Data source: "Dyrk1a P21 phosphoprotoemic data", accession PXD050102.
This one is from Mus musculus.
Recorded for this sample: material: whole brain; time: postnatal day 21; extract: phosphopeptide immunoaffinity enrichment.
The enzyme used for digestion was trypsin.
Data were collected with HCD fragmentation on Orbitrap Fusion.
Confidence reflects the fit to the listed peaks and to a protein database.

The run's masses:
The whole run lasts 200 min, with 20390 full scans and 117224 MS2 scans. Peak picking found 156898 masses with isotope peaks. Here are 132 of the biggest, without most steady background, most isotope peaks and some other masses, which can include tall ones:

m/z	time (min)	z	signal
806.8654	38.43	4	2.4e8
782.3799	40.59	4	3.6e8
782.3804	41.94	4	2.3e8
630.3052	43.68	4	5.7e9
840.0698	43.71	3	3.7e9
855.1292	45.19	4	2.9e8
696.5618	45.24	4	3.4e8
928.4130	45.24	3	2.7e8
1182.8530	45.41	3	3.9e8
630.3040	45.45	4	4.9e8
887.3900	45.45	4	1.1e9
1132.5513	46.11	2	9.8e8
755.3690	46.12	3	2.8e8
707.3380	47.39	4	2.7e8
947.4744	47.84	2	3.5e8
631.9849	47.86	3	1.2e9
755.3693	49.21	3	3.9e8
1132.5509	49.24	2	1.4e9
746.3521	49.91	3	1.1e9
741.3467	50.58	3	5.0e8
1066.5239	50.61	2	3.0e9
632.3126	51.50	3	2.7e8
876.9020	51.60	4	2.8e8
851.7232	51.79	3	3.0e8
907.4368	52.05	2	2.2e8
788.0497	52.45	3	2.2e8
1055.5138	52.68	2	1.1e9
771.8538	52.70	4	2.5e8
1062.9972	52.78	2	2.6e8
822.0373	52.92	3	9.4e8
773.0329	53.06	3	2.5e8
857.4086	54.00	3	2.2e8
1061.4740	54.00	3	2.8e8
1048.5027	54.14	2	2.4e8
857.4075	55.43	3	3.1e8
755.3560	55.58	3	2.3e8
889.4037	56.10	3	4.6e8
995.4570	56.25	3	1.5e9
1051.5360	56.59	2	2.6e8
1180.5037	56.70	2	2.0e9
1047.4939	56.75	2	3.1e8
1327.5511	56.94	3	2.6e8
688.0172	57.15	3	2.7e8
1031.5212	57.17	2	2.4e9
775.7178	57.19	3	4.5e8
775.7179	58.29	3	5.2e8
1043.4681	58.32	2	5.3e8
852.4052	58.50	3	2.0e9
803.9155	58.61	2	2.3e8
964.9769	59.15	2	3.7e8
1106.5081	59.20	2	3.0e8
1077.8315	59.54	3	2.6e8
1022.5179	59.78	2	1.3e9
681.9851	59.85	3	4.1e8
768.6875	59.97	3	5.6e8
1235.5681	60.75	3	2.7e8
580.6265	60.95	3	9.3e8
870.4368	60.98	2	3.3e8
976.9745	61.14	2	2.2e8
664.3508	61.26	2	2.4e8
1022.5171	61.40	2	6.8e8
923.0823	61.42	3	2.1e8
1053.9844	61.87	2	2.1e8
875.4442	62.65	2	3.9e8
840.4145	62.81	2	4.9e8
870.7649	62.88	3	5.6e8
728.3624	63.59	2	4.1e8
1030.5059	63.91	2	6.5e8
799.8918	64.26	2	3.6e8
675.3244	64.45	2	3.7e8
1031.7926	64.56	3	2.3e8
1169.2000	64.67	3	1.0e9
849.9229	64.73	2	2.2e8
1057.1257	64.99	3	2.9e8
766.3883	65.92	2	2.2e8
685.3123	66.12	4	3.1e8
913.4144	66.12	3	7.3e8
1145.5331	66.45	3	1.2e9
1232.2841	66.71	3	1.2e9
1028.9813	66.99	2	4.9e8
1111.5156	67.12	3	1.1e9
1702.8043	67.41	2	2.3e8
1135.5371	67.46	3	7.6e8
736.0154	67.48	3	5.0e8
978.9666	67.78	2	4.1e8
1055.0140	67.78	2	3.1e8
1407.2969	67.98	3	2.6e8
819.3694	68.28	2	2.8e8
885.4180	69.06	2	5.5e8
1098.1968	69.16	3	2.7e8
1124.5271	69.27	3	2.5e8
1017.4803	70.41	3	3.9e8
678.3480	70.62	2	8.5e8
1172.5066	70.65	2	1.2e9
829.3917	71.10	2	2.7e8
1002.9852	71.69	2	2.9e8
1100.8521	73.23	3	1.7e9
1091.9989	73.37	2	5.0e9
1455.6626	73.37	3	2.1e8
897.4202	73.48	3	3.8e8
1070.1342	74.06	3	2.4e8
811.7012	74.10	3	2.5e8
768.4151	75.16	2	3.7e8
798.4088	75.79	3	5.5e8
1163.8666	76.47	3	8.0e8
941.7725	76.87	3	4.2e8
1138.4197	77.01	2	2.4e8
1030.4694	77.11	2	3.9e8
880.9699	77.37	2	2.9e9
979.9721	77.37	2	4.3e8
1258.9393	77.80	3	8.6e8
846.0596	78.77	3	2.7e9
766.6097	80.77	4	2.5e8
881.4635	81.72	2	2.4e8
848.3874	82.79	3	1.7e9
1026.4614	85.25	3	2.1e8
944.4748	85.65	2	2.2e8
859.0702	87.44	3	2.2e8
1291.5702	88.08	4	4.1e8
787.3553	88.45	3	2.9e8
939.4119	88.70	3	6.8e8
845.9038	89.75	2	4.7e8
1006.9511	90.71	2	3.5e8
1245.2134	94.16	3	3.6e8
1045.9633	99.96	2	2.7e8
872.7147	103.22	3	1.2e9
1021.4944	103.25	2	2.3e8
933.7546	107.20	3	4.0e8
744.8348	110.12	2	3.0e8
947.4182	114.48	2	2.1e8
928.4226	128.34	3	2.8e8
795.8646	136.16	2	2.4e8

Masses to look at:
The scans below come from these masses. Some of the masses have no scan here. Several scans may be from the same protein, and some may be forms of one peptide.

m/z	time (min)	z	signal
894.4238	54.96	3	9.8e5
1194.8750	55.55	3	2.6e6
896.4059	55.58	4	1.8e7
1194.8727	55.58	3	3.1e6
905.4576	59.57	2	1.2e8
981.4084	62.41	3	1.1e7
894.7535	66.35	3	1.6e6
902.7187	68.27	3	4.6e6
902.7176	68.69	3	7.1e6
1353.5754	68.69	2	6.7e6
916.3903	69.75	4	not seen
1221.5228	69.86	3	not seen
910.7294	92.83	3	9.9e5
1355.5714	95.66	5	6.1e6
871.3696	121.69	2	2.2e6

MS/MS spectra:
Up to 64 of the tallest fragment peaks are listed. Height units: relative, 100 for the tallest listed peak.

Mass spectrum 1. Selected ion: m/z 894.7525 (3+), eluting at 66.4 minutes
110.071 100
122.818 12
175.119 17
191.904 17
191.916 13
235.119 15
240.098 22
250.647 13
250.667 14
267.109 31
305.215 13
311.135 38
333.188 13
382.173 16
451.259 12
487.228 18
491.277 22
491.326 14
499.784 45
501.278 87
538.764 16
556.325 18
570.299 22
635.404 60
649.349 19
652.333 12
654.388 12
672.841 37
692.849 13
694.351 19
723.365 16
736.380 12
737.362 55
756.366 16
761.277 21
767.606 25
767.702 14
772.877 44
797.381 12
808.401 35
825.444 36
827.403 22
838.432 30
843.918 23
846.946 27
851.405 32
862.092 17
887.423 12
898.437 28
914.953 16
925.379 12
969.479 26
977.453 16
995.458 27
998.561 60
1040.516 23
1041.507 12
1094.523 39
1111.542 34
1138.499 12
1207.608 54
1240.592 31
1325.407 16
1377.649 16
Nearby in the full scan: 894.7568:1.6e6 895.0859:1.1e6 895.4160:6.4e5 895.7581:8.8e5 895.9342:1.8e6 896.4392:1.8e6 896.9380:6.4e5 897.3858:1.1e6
Peptide: [TMTpro]-SEQSN[Deamidated]GSVLHEAAAAAADS[Phospho]PAGTR
Probability correct: 90%
Peak labels:
| m/z | ion |
|---|---|
| 110.071 | immonium H |
| 175.119 | y1 |
| 267.109 | internal HE |
| 305.215 | tag ion |
| 333.188 | y3 |
| 501.278 | y5 |
| 570.299 | y6-H3PO4 |
| 649.349 | b3 |
| 672.841 | b10^2 |
| 736.380 | b4 |
| 737.362 | b11^2 |
| 756.366 | y8-H3PO4 |
| 772.877 | b12^2 |
| 808.401 | b13^2 |
| 827.403 | y9-H3PO4 |
| 843.918 | b14^2 |
| 851.405 | b5 |
| 862.092 | precursor-H3PO4^3 |
| 898.437 | y10-H3PO4 |
| 914.953 | b16^2 |
| 925.379 | y9 |
| 969.479 | y11-H3PO4 |
| 977.453 | b7-H2O |
| 995.458 | b7 |
| 1040.516 | y12-H3PO4 |
| 1094.523 | b8 |
| 1111.542 | y13-H3PO4 |
| 1138.499 | y12 |
| 1207.608 | b9 |
| 1240.592 | y14-H3PO4 |
| 1377.649 | y15-H3PO4 |

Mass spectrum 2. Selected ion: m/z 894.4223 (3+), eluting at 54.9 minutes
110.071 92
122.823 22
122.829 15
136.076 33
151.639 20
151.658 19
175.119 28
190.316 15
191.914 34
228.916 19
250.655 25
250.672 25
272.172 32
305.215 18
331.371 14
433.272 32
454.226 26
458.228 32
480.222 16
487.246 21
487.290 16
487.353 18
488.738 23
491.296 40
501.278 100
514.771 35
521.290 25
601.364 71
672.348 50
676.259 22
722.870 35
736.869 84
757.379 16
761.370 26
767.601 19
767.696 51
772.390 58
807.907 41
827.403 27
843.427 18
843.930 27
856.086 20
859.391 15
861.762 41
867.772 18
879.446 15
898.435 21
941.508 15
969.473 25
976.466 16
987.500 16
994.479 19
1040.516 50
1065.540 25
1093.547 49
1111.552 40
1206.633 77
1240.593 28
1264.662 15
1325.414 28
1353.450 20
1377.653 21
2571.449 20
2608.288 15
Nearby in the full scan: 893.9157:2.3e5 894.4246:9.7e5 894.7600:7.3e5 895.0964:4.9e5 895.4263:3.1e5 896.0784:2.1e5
Against scan 1, this peptide measures about 0.99 Da lighter. Shared peaks include that scan's y1 and y5. Shifted by that mass, divided by the ion's charge: scan 1's b7 to 994.479, b8 to 1093.547, b9 to 1206.633, b10^2 to 672.348, b11^2 to 736.869.
Peptide: [TMTpro]-SEQSNGSVLHEAAAAAADS[Phospho]PAGTR
Probability correct: 99%
Peak labels:
| m/z | ion |
|---|---|
| 110.071 | immonium H |
| 175.119 | y1 |
| 305.215 | tag ion |
| 501.278 | y5 |
| 521.290 | b2 |
| 672.348 | b10^2 |
| 736.869 | b11^2 |
| 772.390 | b12^2 |
| 807.907 | b13^2 |
| 827.403 | y9-H3PO4 |
| 843.427 | b14^2 |
| 843.930 | b14^2+i |
| 861.762 | precursor-H3PO4^3 |
| 898.435 | y10-H3PO4 |
| 969.473 | y11-H3PO4 |
| 976.466 | b7-H2O |
| 994.479 | b7 |
| 1040.516 | y12-H3PO4 |
| 1093.547 | b8 |
| 1111.552 | y13-H3PO4 |
| 1206.633 | b9 |
| 1240.593 | y14-H3PO4 |
| 1377.653 | y15-H3PO4 |

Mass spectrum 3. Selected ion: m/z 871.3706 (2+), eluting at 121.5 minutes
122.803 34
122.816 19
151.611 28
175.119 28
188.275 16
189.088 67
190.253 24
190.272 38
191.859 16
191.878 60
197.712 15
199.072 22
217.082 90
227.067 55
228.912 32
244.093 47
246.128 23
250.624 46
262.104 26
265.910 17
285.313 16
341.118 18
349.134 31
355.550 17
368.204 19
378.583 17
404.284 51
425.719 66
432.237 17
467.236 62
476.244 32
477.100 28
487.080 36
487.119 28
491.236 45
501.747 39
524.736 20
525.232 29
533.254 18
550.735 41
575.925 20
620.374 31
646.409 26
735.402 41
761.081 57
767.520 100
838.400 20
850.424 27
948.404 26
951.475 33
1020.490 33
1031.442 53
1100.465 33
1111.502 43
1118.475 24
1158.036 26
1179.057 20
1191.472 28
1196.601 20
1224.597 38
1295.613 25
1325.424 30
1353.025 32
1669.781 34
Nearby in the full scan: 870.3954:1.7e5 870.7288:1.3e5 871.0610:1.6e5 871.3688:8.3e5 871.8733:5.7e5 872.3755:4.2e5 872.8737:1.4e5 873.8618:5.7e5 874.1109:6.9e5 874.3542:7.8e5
Peptide: [TMTpro]-VS[Phospho]FDDTC[Carbamidomethyl]LASEN
Probability correct: 99%
Peak labels:
| m/z | ion |
|---|---|
| 244.093 | y2-H2O |
| 262.104 | y2 |
| 349.134 | y3 |
| 404.284 | b1 |
| 533.254 | y5 |
| 620.374 | b3-H3PO4 |
| 735.402 | b4-H3PO4 |
| 850.424 | b5-H3PO4 |
| 948.404 | b5 |
| 951.475 | b6-H3PO4 |
| 1031.442 | b6-H2O |
| 1111.502 | b7-H3PO4 |
| 1191.472 | b7-H2O |
| 1224.597 | b8-H3PO4 |
| 1295.613 | b9-H3PO4 |

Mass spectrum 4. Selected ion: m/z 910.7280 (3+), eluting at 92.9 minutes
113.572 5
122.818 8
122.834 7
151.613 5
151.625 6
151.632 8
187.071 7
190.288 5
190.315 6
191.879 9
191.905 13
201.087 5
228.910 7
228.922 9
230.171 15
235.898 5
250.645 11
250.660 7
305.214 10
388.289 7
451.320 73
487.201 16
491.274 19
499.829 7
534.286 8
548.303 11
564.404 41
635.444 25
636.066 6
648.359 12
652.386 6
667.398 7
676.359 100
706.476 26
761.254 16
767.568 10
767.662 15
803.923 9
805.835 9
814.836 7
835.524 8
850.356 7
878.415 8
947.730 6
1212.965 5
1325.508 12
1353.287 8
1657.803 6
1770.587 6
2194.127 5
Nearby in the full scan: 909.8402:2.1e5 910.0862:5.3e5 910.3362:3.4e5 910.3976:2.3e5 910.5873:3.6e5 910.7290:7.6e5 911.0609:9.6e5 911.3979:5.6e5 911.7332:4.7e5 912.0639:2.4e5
Peptide: [TMTpro]-DQQPS[Phospho]GS[Phospho]EGEDDDAEAALK[TMTpro]
Probability correct: 90%
Peak labels:
| m/z | ion |
|---|---|
| 187.071 | internal EG |
| 201.087 | internal AE |
| 305.214 | tag ion |
| 451.320 | y1 |
| 548.303 | b2 |
| 564.404 | y2 |
| 635.444 | y3 |
| 648.359 | a3 |
| 676.359 | b3 |
| 706.476 | y4 |
| 835.524 | y5 |

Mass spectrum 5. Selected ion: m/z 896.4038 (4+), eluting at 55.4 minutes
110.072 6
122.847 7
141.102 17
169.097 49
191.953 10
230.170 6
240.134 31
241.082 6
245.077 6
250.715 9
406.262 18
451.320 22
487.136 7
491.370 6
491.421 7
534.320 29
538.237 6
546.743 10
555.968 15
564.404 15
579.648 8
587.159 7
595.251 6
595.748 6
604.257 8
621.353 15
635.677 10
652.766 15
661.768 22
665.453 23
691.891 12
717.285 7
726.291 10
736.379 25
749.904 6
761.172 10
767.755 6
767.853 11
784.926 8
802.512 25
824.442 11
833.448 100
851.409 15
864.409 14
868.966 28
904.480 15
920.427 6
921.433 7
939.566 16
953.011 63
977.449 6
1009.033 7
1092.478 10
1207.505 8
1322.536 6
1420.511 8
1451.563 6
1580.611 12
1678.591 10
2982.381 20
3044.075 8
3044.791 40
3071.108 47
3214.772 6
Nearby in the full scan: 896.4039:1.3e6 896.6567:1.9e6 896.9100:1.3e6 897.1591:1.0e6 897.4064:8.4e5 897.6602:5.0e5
Peptide: [TMTpro]-TQSDDS[Phospho]GDDDEEPAAPADNSELHHTLK[TMTpro]
Probability correct: 99%
Peak labels:
| m/z | ion |
|---|---|
| 110.072 | immonium H |
| 141.102 | internal PA-CO |
| 169.097 | internal PA |
| 240.134 | internal PAA |
| 245.077 | internal DE |
| 406.262 | b1 |
| 451.320 | y1 |
| 534.320 | b2 |
| 555.968 | y12^3 |
| 564.404 | y2 |
| 579.648 | y13^3 |
| 621.353 | b3 |
| 635.677 | y15^3 |
| 665.453 | y3 |
| 691.891 | y9^2 |
| 736.379 | b4 |
| 784.926 | y11^2 |
| 802.512 | y4 |
| 824.442 | y12-H2O^2 |
| 833.448 | y12^2 |
| 851.409 | b5 |
| 868.966 | y13^2 |
| 904.480 | y14^2 |
| 920.427 | b6-H3PO4 |
| 921.433 | b6-H3PO4+i |
| 939.566 | y5 |
| 953.011 | y15^2 |
| 977.449 | b7-H3PO4 |
| 1092.478 | b8-H3PO4 |
| 1207.505 | b9-H3PO4 |
| 1322.536 | b10-H3PO4 |
| 1420.511 | b10 |
| 1451.563 | b11-H3PO4 |
| 1580.611 | b12-H3PO4 |
| 1678.591 | b12 |

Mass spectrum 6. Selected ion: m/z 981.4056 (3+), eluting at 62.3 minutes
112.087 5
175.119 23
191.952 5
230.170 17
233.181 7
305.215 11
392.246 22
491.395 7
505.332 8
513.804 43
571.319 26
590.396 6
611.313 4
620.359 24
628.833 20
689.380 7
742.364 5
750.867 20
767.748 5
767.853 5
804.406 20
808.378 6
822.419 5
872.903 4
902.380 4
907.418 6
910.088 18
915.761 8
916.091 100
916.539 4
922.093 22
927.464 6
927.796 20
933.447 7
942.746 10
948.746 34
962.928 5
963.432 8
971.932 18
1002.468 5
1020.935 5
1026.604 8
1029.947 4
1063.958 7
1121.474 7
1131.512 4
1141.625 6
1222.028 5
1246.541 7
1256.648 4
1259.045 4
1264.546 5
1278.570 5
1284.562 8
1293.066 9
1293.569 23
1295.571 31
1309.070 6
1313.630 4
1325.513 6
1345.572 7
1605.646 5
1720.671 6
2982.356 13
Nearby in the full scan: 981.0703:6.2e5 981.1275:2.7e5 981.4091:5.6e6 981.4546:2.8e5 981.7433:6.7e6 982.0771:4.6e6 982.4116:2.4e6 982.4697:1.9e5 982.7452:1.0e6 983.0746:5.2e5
Peptide: [TMTpro]-SLDS[Phospho]DES[Phospho]EDEDDDYQQK[TMTpro]R
Probability correct: 99%
Peak labels:
| m/z | ion |
|---|---|
| 112.087 | immonium R-NH3 |
| 175.119 | y1 |
| 305.215 | tag ion |
| 392.246 | b1 |
| 505.332 | b2 |
| 513.804 | y5^2 |
| 571.319 | y6^2 |
| 590.396 | y2-NH3 |
| 620.359 | b3 |
| 628.833 | y7^2 |
| 689.380 | b4-H3PO4 |
| 750.867 | y9^2 |
| 804.406 | b5-H3PO4 |
| 808.378 | y10^2 |
| 872.903 | y11^2 |
| 902.380 | b5 |
| 907.418 | y12-H3PO4^2 |
| 933.447 | b6-H3PO4 |
| 948.746 | precursor-H3PO4^3 |
| 971.932 | y13-H3PO4^2 |
| 1026.604 | y5 |
| 1141.625 | y6 |
| 1256.648 | y7 |

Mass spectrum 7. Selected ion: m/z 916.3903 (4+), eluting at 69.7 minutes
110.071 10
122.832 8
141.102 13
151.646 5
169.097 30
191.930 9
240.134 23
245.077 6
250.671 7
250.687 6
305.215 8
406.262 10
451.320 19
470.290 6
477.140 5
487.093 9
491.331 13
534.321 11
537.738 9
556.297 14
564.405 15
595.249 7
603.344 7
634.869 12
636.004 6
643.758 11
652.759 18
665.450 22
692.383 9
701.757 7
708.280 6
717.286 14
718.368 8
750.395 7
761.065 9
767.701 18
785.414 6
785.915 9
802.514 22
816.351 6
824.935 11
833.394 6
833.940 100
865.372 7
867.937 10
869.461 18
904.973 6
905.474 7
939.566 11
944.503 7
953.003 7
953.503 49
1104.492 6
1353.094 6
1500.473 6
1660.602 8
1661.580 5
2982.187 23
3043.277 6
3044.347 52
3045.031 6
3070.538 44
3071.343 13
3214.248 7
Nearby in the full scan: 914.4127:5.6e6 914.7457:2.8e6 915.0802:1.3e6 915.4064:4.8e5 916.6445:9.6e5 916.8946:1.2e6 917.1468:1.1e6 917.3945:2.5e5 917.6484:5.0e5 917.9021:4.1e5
Relative to scan 5, this peptide measures about 79.95 Da heavier. The peaks in common include scan 5's b1, b2, y1, y2, y3, y4, y5 and y15^2. Shifted by that mass: scan 5's b10 to 1500.473.
Peptide: [TMTpro]-TQS[Phospho]DDS[Phospho]GDDDEEPAAPADNSELHHTLK[TMTpro]
Probability correct: 90%
Peak labels:
| m/z | ion |
|---|---|
| 110.071 | immonium H |
| 240.134 | internal PAA |
| 305.215 | tag ion |
| 406.262 | b1 |
| 451.320 | y1 |
| 470.290 | y5^2 |
| 534.321 | b2 |
| 564.405 | y2 |
| 603.344 | b3-H3PO4 |
| 634.869 | y8^2 |
| 665.450 | y3 |
| 718.368 | b4-H3PO4 |
| 802.514 | y4 |
| 816.351 | b4 |
| 824.935 | y12-NH3^2 |
| 833.394 | b5-H3PO4 |
| 939.566 | y5 |
| 944.503 | y15-NH3^2 |
| 953.003 | y15^2 |
| 1500.473 | b10 |
| 1660.602 | b12-H3PO4 |

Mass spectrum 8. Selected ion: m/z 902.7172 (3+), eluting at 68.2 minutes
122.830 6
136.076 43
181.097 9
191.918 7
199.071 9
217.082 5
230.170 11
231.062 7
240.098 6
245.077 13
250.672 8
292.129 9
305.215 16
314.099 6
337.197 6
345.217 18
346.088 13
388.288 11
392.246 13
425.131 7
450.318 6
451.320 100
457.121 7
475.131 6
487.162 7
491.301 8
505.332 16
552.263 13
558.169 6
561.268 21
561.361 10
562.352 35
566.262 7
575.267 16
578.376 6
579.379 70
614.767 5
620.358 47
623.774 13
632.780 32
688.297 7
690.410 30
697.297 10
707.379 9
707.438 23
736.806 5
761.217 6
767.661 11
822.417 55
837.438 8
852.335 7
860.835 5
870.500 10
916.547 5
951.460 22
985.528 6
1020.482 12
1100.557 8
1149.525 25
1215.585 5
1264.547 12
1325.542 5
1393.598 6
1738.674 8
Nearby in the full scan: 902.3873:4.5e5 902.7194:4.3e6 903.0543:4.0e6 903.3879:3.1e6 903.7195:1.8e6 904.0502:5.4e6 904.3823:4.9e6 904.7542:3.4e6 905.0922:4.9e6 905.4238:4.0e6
Relative to scan 6, the neutral mass is about 236.07 Da lighter. Recurring here: that scan's b1, b2 and b3.
Peptide: [TMTpro]-SLDSDES[Phospho]EDEDDDYQQK[TMTpro]
Probability correct: 99%
Peak labels:
| m/z | ion |
|---|---|
| 136.076 | immonium Y |
| 217.082 | internal DE-CO |
| 231.062 | internal DD |
| 245.077 | internal DE |
| 292.129 | internal YQ |
| 305.215 | tag ion |
| 346.088 | internal DDD |
| 392.246 | b1 |
| 451.320 | y1 |
| 475.131 | internal DEDD |
| 505.332 | b2 |
| 562.352 | y2-NH3 |
| 579.379 | y2 |
| 620.358 | b3 |
| 690.410 | y3-NH3 |
| 707.438 | y3 |
| 822.417 | b5 |
| 870.500 | y4 |
| 951.460 | b6 |
| 985.528 | y5 |
| 1020.482 | b7-H3PO4 |
| 1100.557 | y6 |
| 1149.525 | b8-H3PO4 |
| 1215.585 | y7 |
| 1264.547 | b9-H3PO4 |
| 1393.598 | b10-H3PO4 |
| 1738.674 | b13-H3PO4 |

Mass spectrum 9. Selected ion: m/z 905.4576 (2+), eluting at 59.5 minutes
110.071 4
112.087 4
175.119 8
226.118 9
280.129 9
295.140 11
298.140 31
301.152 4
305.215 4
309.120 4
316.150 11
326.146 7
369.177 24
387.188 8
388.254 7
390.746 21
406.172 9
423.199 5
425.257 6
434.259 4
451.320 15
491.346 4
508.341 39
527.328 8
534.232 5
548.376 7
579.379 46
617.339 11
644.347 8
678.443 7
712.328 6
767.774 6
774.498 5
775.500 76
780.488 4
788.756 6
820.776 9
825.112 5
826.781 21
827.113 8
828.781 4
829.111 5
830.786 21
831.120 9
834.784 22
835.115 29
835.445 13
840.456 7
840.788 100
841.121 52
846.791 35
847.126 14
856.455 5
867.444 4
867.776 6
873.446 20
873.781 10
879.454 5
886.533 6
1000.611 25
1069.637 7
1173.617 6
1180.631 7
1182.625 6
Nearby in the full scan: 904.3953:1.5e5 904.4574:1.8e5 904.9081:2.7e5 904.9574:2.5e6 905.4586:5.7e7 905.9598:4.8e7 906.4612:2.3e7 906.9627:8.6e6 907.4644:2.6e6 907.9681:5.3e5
Peptide: [Acetyl]-ATTAQQS[Phospho]PQPVAGK[TMTpro]
Probability correct: 99%
Peak labels:
| m/z | ion |
|---|---|
| 298.140 | b3-H2O |
| 301.152 | internal TAQ |
| 305.215 | tag ion |
| 316.150 | b3 |
| 369.177 | b4-H2O |
| 387.188 | b4 |
| 451.320 | y1 |
| 508.341 | y2 |
| 579.379 | y3 |
| 678.443 | y4 |
| 712.328 | b7-H3PO4 |
| 775.500 | y5 |
| 886.533 | y6-NH3 |
| 1000.611 | y7 |
| 1069.637 | y8-H3PO4 |

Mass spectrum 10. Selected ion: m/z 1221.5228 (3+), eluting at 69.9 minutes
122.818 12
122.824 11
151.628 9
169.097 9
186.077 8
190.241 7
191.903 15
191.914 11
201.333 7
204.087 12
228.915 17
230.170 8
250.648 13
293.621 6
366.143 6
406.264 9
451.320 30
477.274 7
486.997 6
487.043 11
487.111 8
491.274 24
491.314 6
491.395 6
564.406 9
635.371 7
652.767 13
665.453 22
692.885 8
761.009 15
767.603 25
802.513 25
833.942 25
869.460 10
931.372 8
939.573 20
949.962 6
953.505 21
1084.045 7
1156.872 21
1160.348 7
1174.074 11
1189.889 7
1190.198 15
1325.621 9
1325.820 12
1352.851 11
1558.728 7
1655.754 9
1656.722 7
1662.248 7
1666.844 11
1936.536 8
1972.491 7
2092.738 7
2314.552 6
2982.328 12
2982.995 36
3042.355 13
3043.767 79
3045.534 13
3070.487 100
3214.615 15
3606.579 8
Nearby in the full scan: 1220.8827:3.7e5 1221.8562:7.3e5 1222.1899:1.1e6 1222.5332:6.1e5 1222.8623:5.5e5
The same neutral mass as scan 7, at another charge and at about the same time. Recurring here: that scan's b1, y1, y2, y3, y4 and y5.
Peptide: [TMTpro]-TQS[Phospho]DDS[Phospho]GDDDEEPAAPADNSELHHTLK[TMTpro]
Probability correct: 80%
Close rivals: [TMTpro]-TQS[Phospho]DDSGDDDEEPAAPADNS[Phospho]ELHHTLK[TMTpro] (prob. 10%)
These differ only in where the modification sits.
Peak labels (first sequence):
| m/z | ion |
|---|---|
| 406.264 | b1 |
| 451.320 | y1 |
| 564.406 | y2 |
| 665.453 | y3 |
| 802.513 | y4 |
| 931.372 | b5 |
| 939.573 | y5 |

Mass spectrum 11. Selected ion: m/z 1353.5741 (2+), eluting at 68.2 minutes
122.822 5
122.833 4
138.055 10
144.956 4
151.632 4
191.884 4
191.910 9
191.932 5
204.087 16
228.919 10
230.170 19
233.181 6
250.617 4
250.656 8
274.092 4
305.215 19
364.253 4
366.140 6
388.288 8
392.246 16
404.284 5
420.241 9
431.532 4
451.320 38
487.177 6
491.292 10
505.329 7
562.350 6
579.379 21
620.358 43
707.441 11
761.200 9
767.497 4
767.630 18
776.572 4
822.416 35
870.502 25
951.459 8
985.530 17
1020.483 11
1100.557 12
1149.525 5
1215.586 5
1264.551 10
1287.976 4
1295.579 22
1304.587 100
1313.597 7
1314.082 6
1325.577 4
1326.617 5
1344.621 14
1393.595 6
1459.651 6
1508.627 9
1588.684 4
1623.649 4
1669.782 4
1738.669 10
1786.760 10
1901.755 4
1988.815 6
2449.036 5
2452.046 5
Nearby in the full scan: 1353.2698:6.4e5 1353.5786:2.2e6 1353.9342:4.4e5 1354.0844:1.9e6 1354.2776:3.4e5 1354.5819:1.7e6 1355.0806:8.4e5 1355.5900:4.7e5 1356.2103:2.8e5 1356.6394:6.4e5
Same neutral mass as scan 8, in a different charge state and at about the same time. Recurring here: that scan's b6, y1, y2, y3, y4, y5, y6 and y7.
Peptide: [TMTpro]-SLDSDES[Phospho]EDEDDDYQQK[TMTpro]
Probability correct: 99%
Peak labels:
| m/z | ion |
|---|---|
| 305.215 | tag ion |
| 364.253 | a1 |
| 392.246 | b1 |
| 451.320 | y1 |
| 505.329 | b2 |
| 562.350 | y2-NH3 |
| 579.379 | y2 |
| 620.358 | b3 |
| 707.441 | y3 |
| 822.416 | b5 |
| 870.502 | y4 |
| 951.459 | b6 |
| 985.530 | y5 |
| 1020.483 | b7-H3PO4 |
| 1100.557 | y6 |
| 1149.525 | b8-H3PO4 |
| 1215.586 | y7 |
| 1264.551 | b9-H3PO4 |
| 1304.587 | precursor-H3PO4^2 |
| 1326.617 | y8-H2O |
| 1344.621 | y8 |
| 1393.595 | b10-H3PO4 |
| 1459.651 | y9 |
| 1508.627 | b11-H3PO4 |
| 1588.684 | y10 |
| 1623.649 | b12-H3PO4 |
| 1738.669 | b13-H3PO4 |
| 1786.760 | y12-H3PO4 |
| 1988.815 | y14-H3PO4 |

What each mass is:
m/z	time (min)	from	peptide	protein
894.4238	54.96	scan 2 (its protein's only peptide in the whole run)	[TMTpro]-SEQSNGSVLHEAAAAAADS[Phospho]PAGTR	Jph1 (rests on one peptide)
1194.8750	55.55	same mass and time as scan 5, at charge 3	[TMTpro]-TQSDDS[Phospho]GDDDEEPAAPADNSELHHTLK[TMTpro]	Osbp2
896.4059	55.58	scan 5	[TMTpro]-TQSDDS[Phospho]GDDDEEPAAPADNSELHHTLK[TMTpro]	Osbp2
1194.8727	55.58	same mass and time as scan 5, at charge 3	[TMTpro]-TQSDDS[Phospho]GDDDEEPAAPADNSELHHTLK[TMTpro]	Osbp2
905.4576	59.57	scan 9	[Acetyl]-ATTAQQS[Phospho]PQPVAGK[TMTpro]	Thumpd1
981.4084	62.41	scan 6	[TMTpro]-SLDS[Phospho]DES[Phospho]EDEDDDYQQK[TMTpro]R	Pdap1
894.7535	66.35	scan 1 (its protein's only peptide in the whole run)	[TMTpro]-SEQSN[Deamidated]GSVLHEAAAAAADS[Phospho]PAGTR	Jph1 (rests on one peptide)
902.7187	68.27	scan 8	[TMTpro]-SLDSDES[Phospho]EDEDDDYQQK[TMTpro]	Pdap1
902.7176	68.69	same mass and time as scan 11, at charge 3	[TMTpro]-SLDSDES[Phospho]EDEDDDYQQK[TMTpro]	Pdap1
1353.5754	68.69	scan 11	[TMTpro]-SLDSDES[Phospho]EDEDDDYQQK[TMTpro]	Pdap1
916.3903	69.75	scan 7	[TMTpro]-TQS[Phospho]DDS[Phospho]GDDDEEPAAPADNSELHHTLK[TMTpro]	Osbp2
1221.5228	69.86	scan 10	[TMTpro]-TQS[Phospho]DDS[Phospho]GDDDEEPAAPADNSELHHTLK[TMTpro] (site uncertain)	Osbp2
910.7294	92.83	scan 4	[TMTpro]-DQQPS[Phospho]GS[Phospho]EGEDDDAEAALK[TMTpro]	Thumpd1
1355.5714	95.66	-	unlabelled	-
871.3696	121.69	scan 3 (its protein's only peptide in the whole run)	[TMTpro]-VS[Phospho]FDDTC[Carbamidomethyl]LASEN	Trhr (rests on one peptide)

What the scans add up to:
- Scans 4 and 9: 2 peptides of THUMP domain-containing protein 1 (Thumpd1, Q99J36). These scans cover residues 2-15 and 82-100 of its 350 residues.
- Scans 6, 8 and 11: 2 peptides of 28 kDa heat- and acid-stable phosphoprotein (Pdap1, Q3UHX2). These scans cover residues 57-74 of its 181 residues.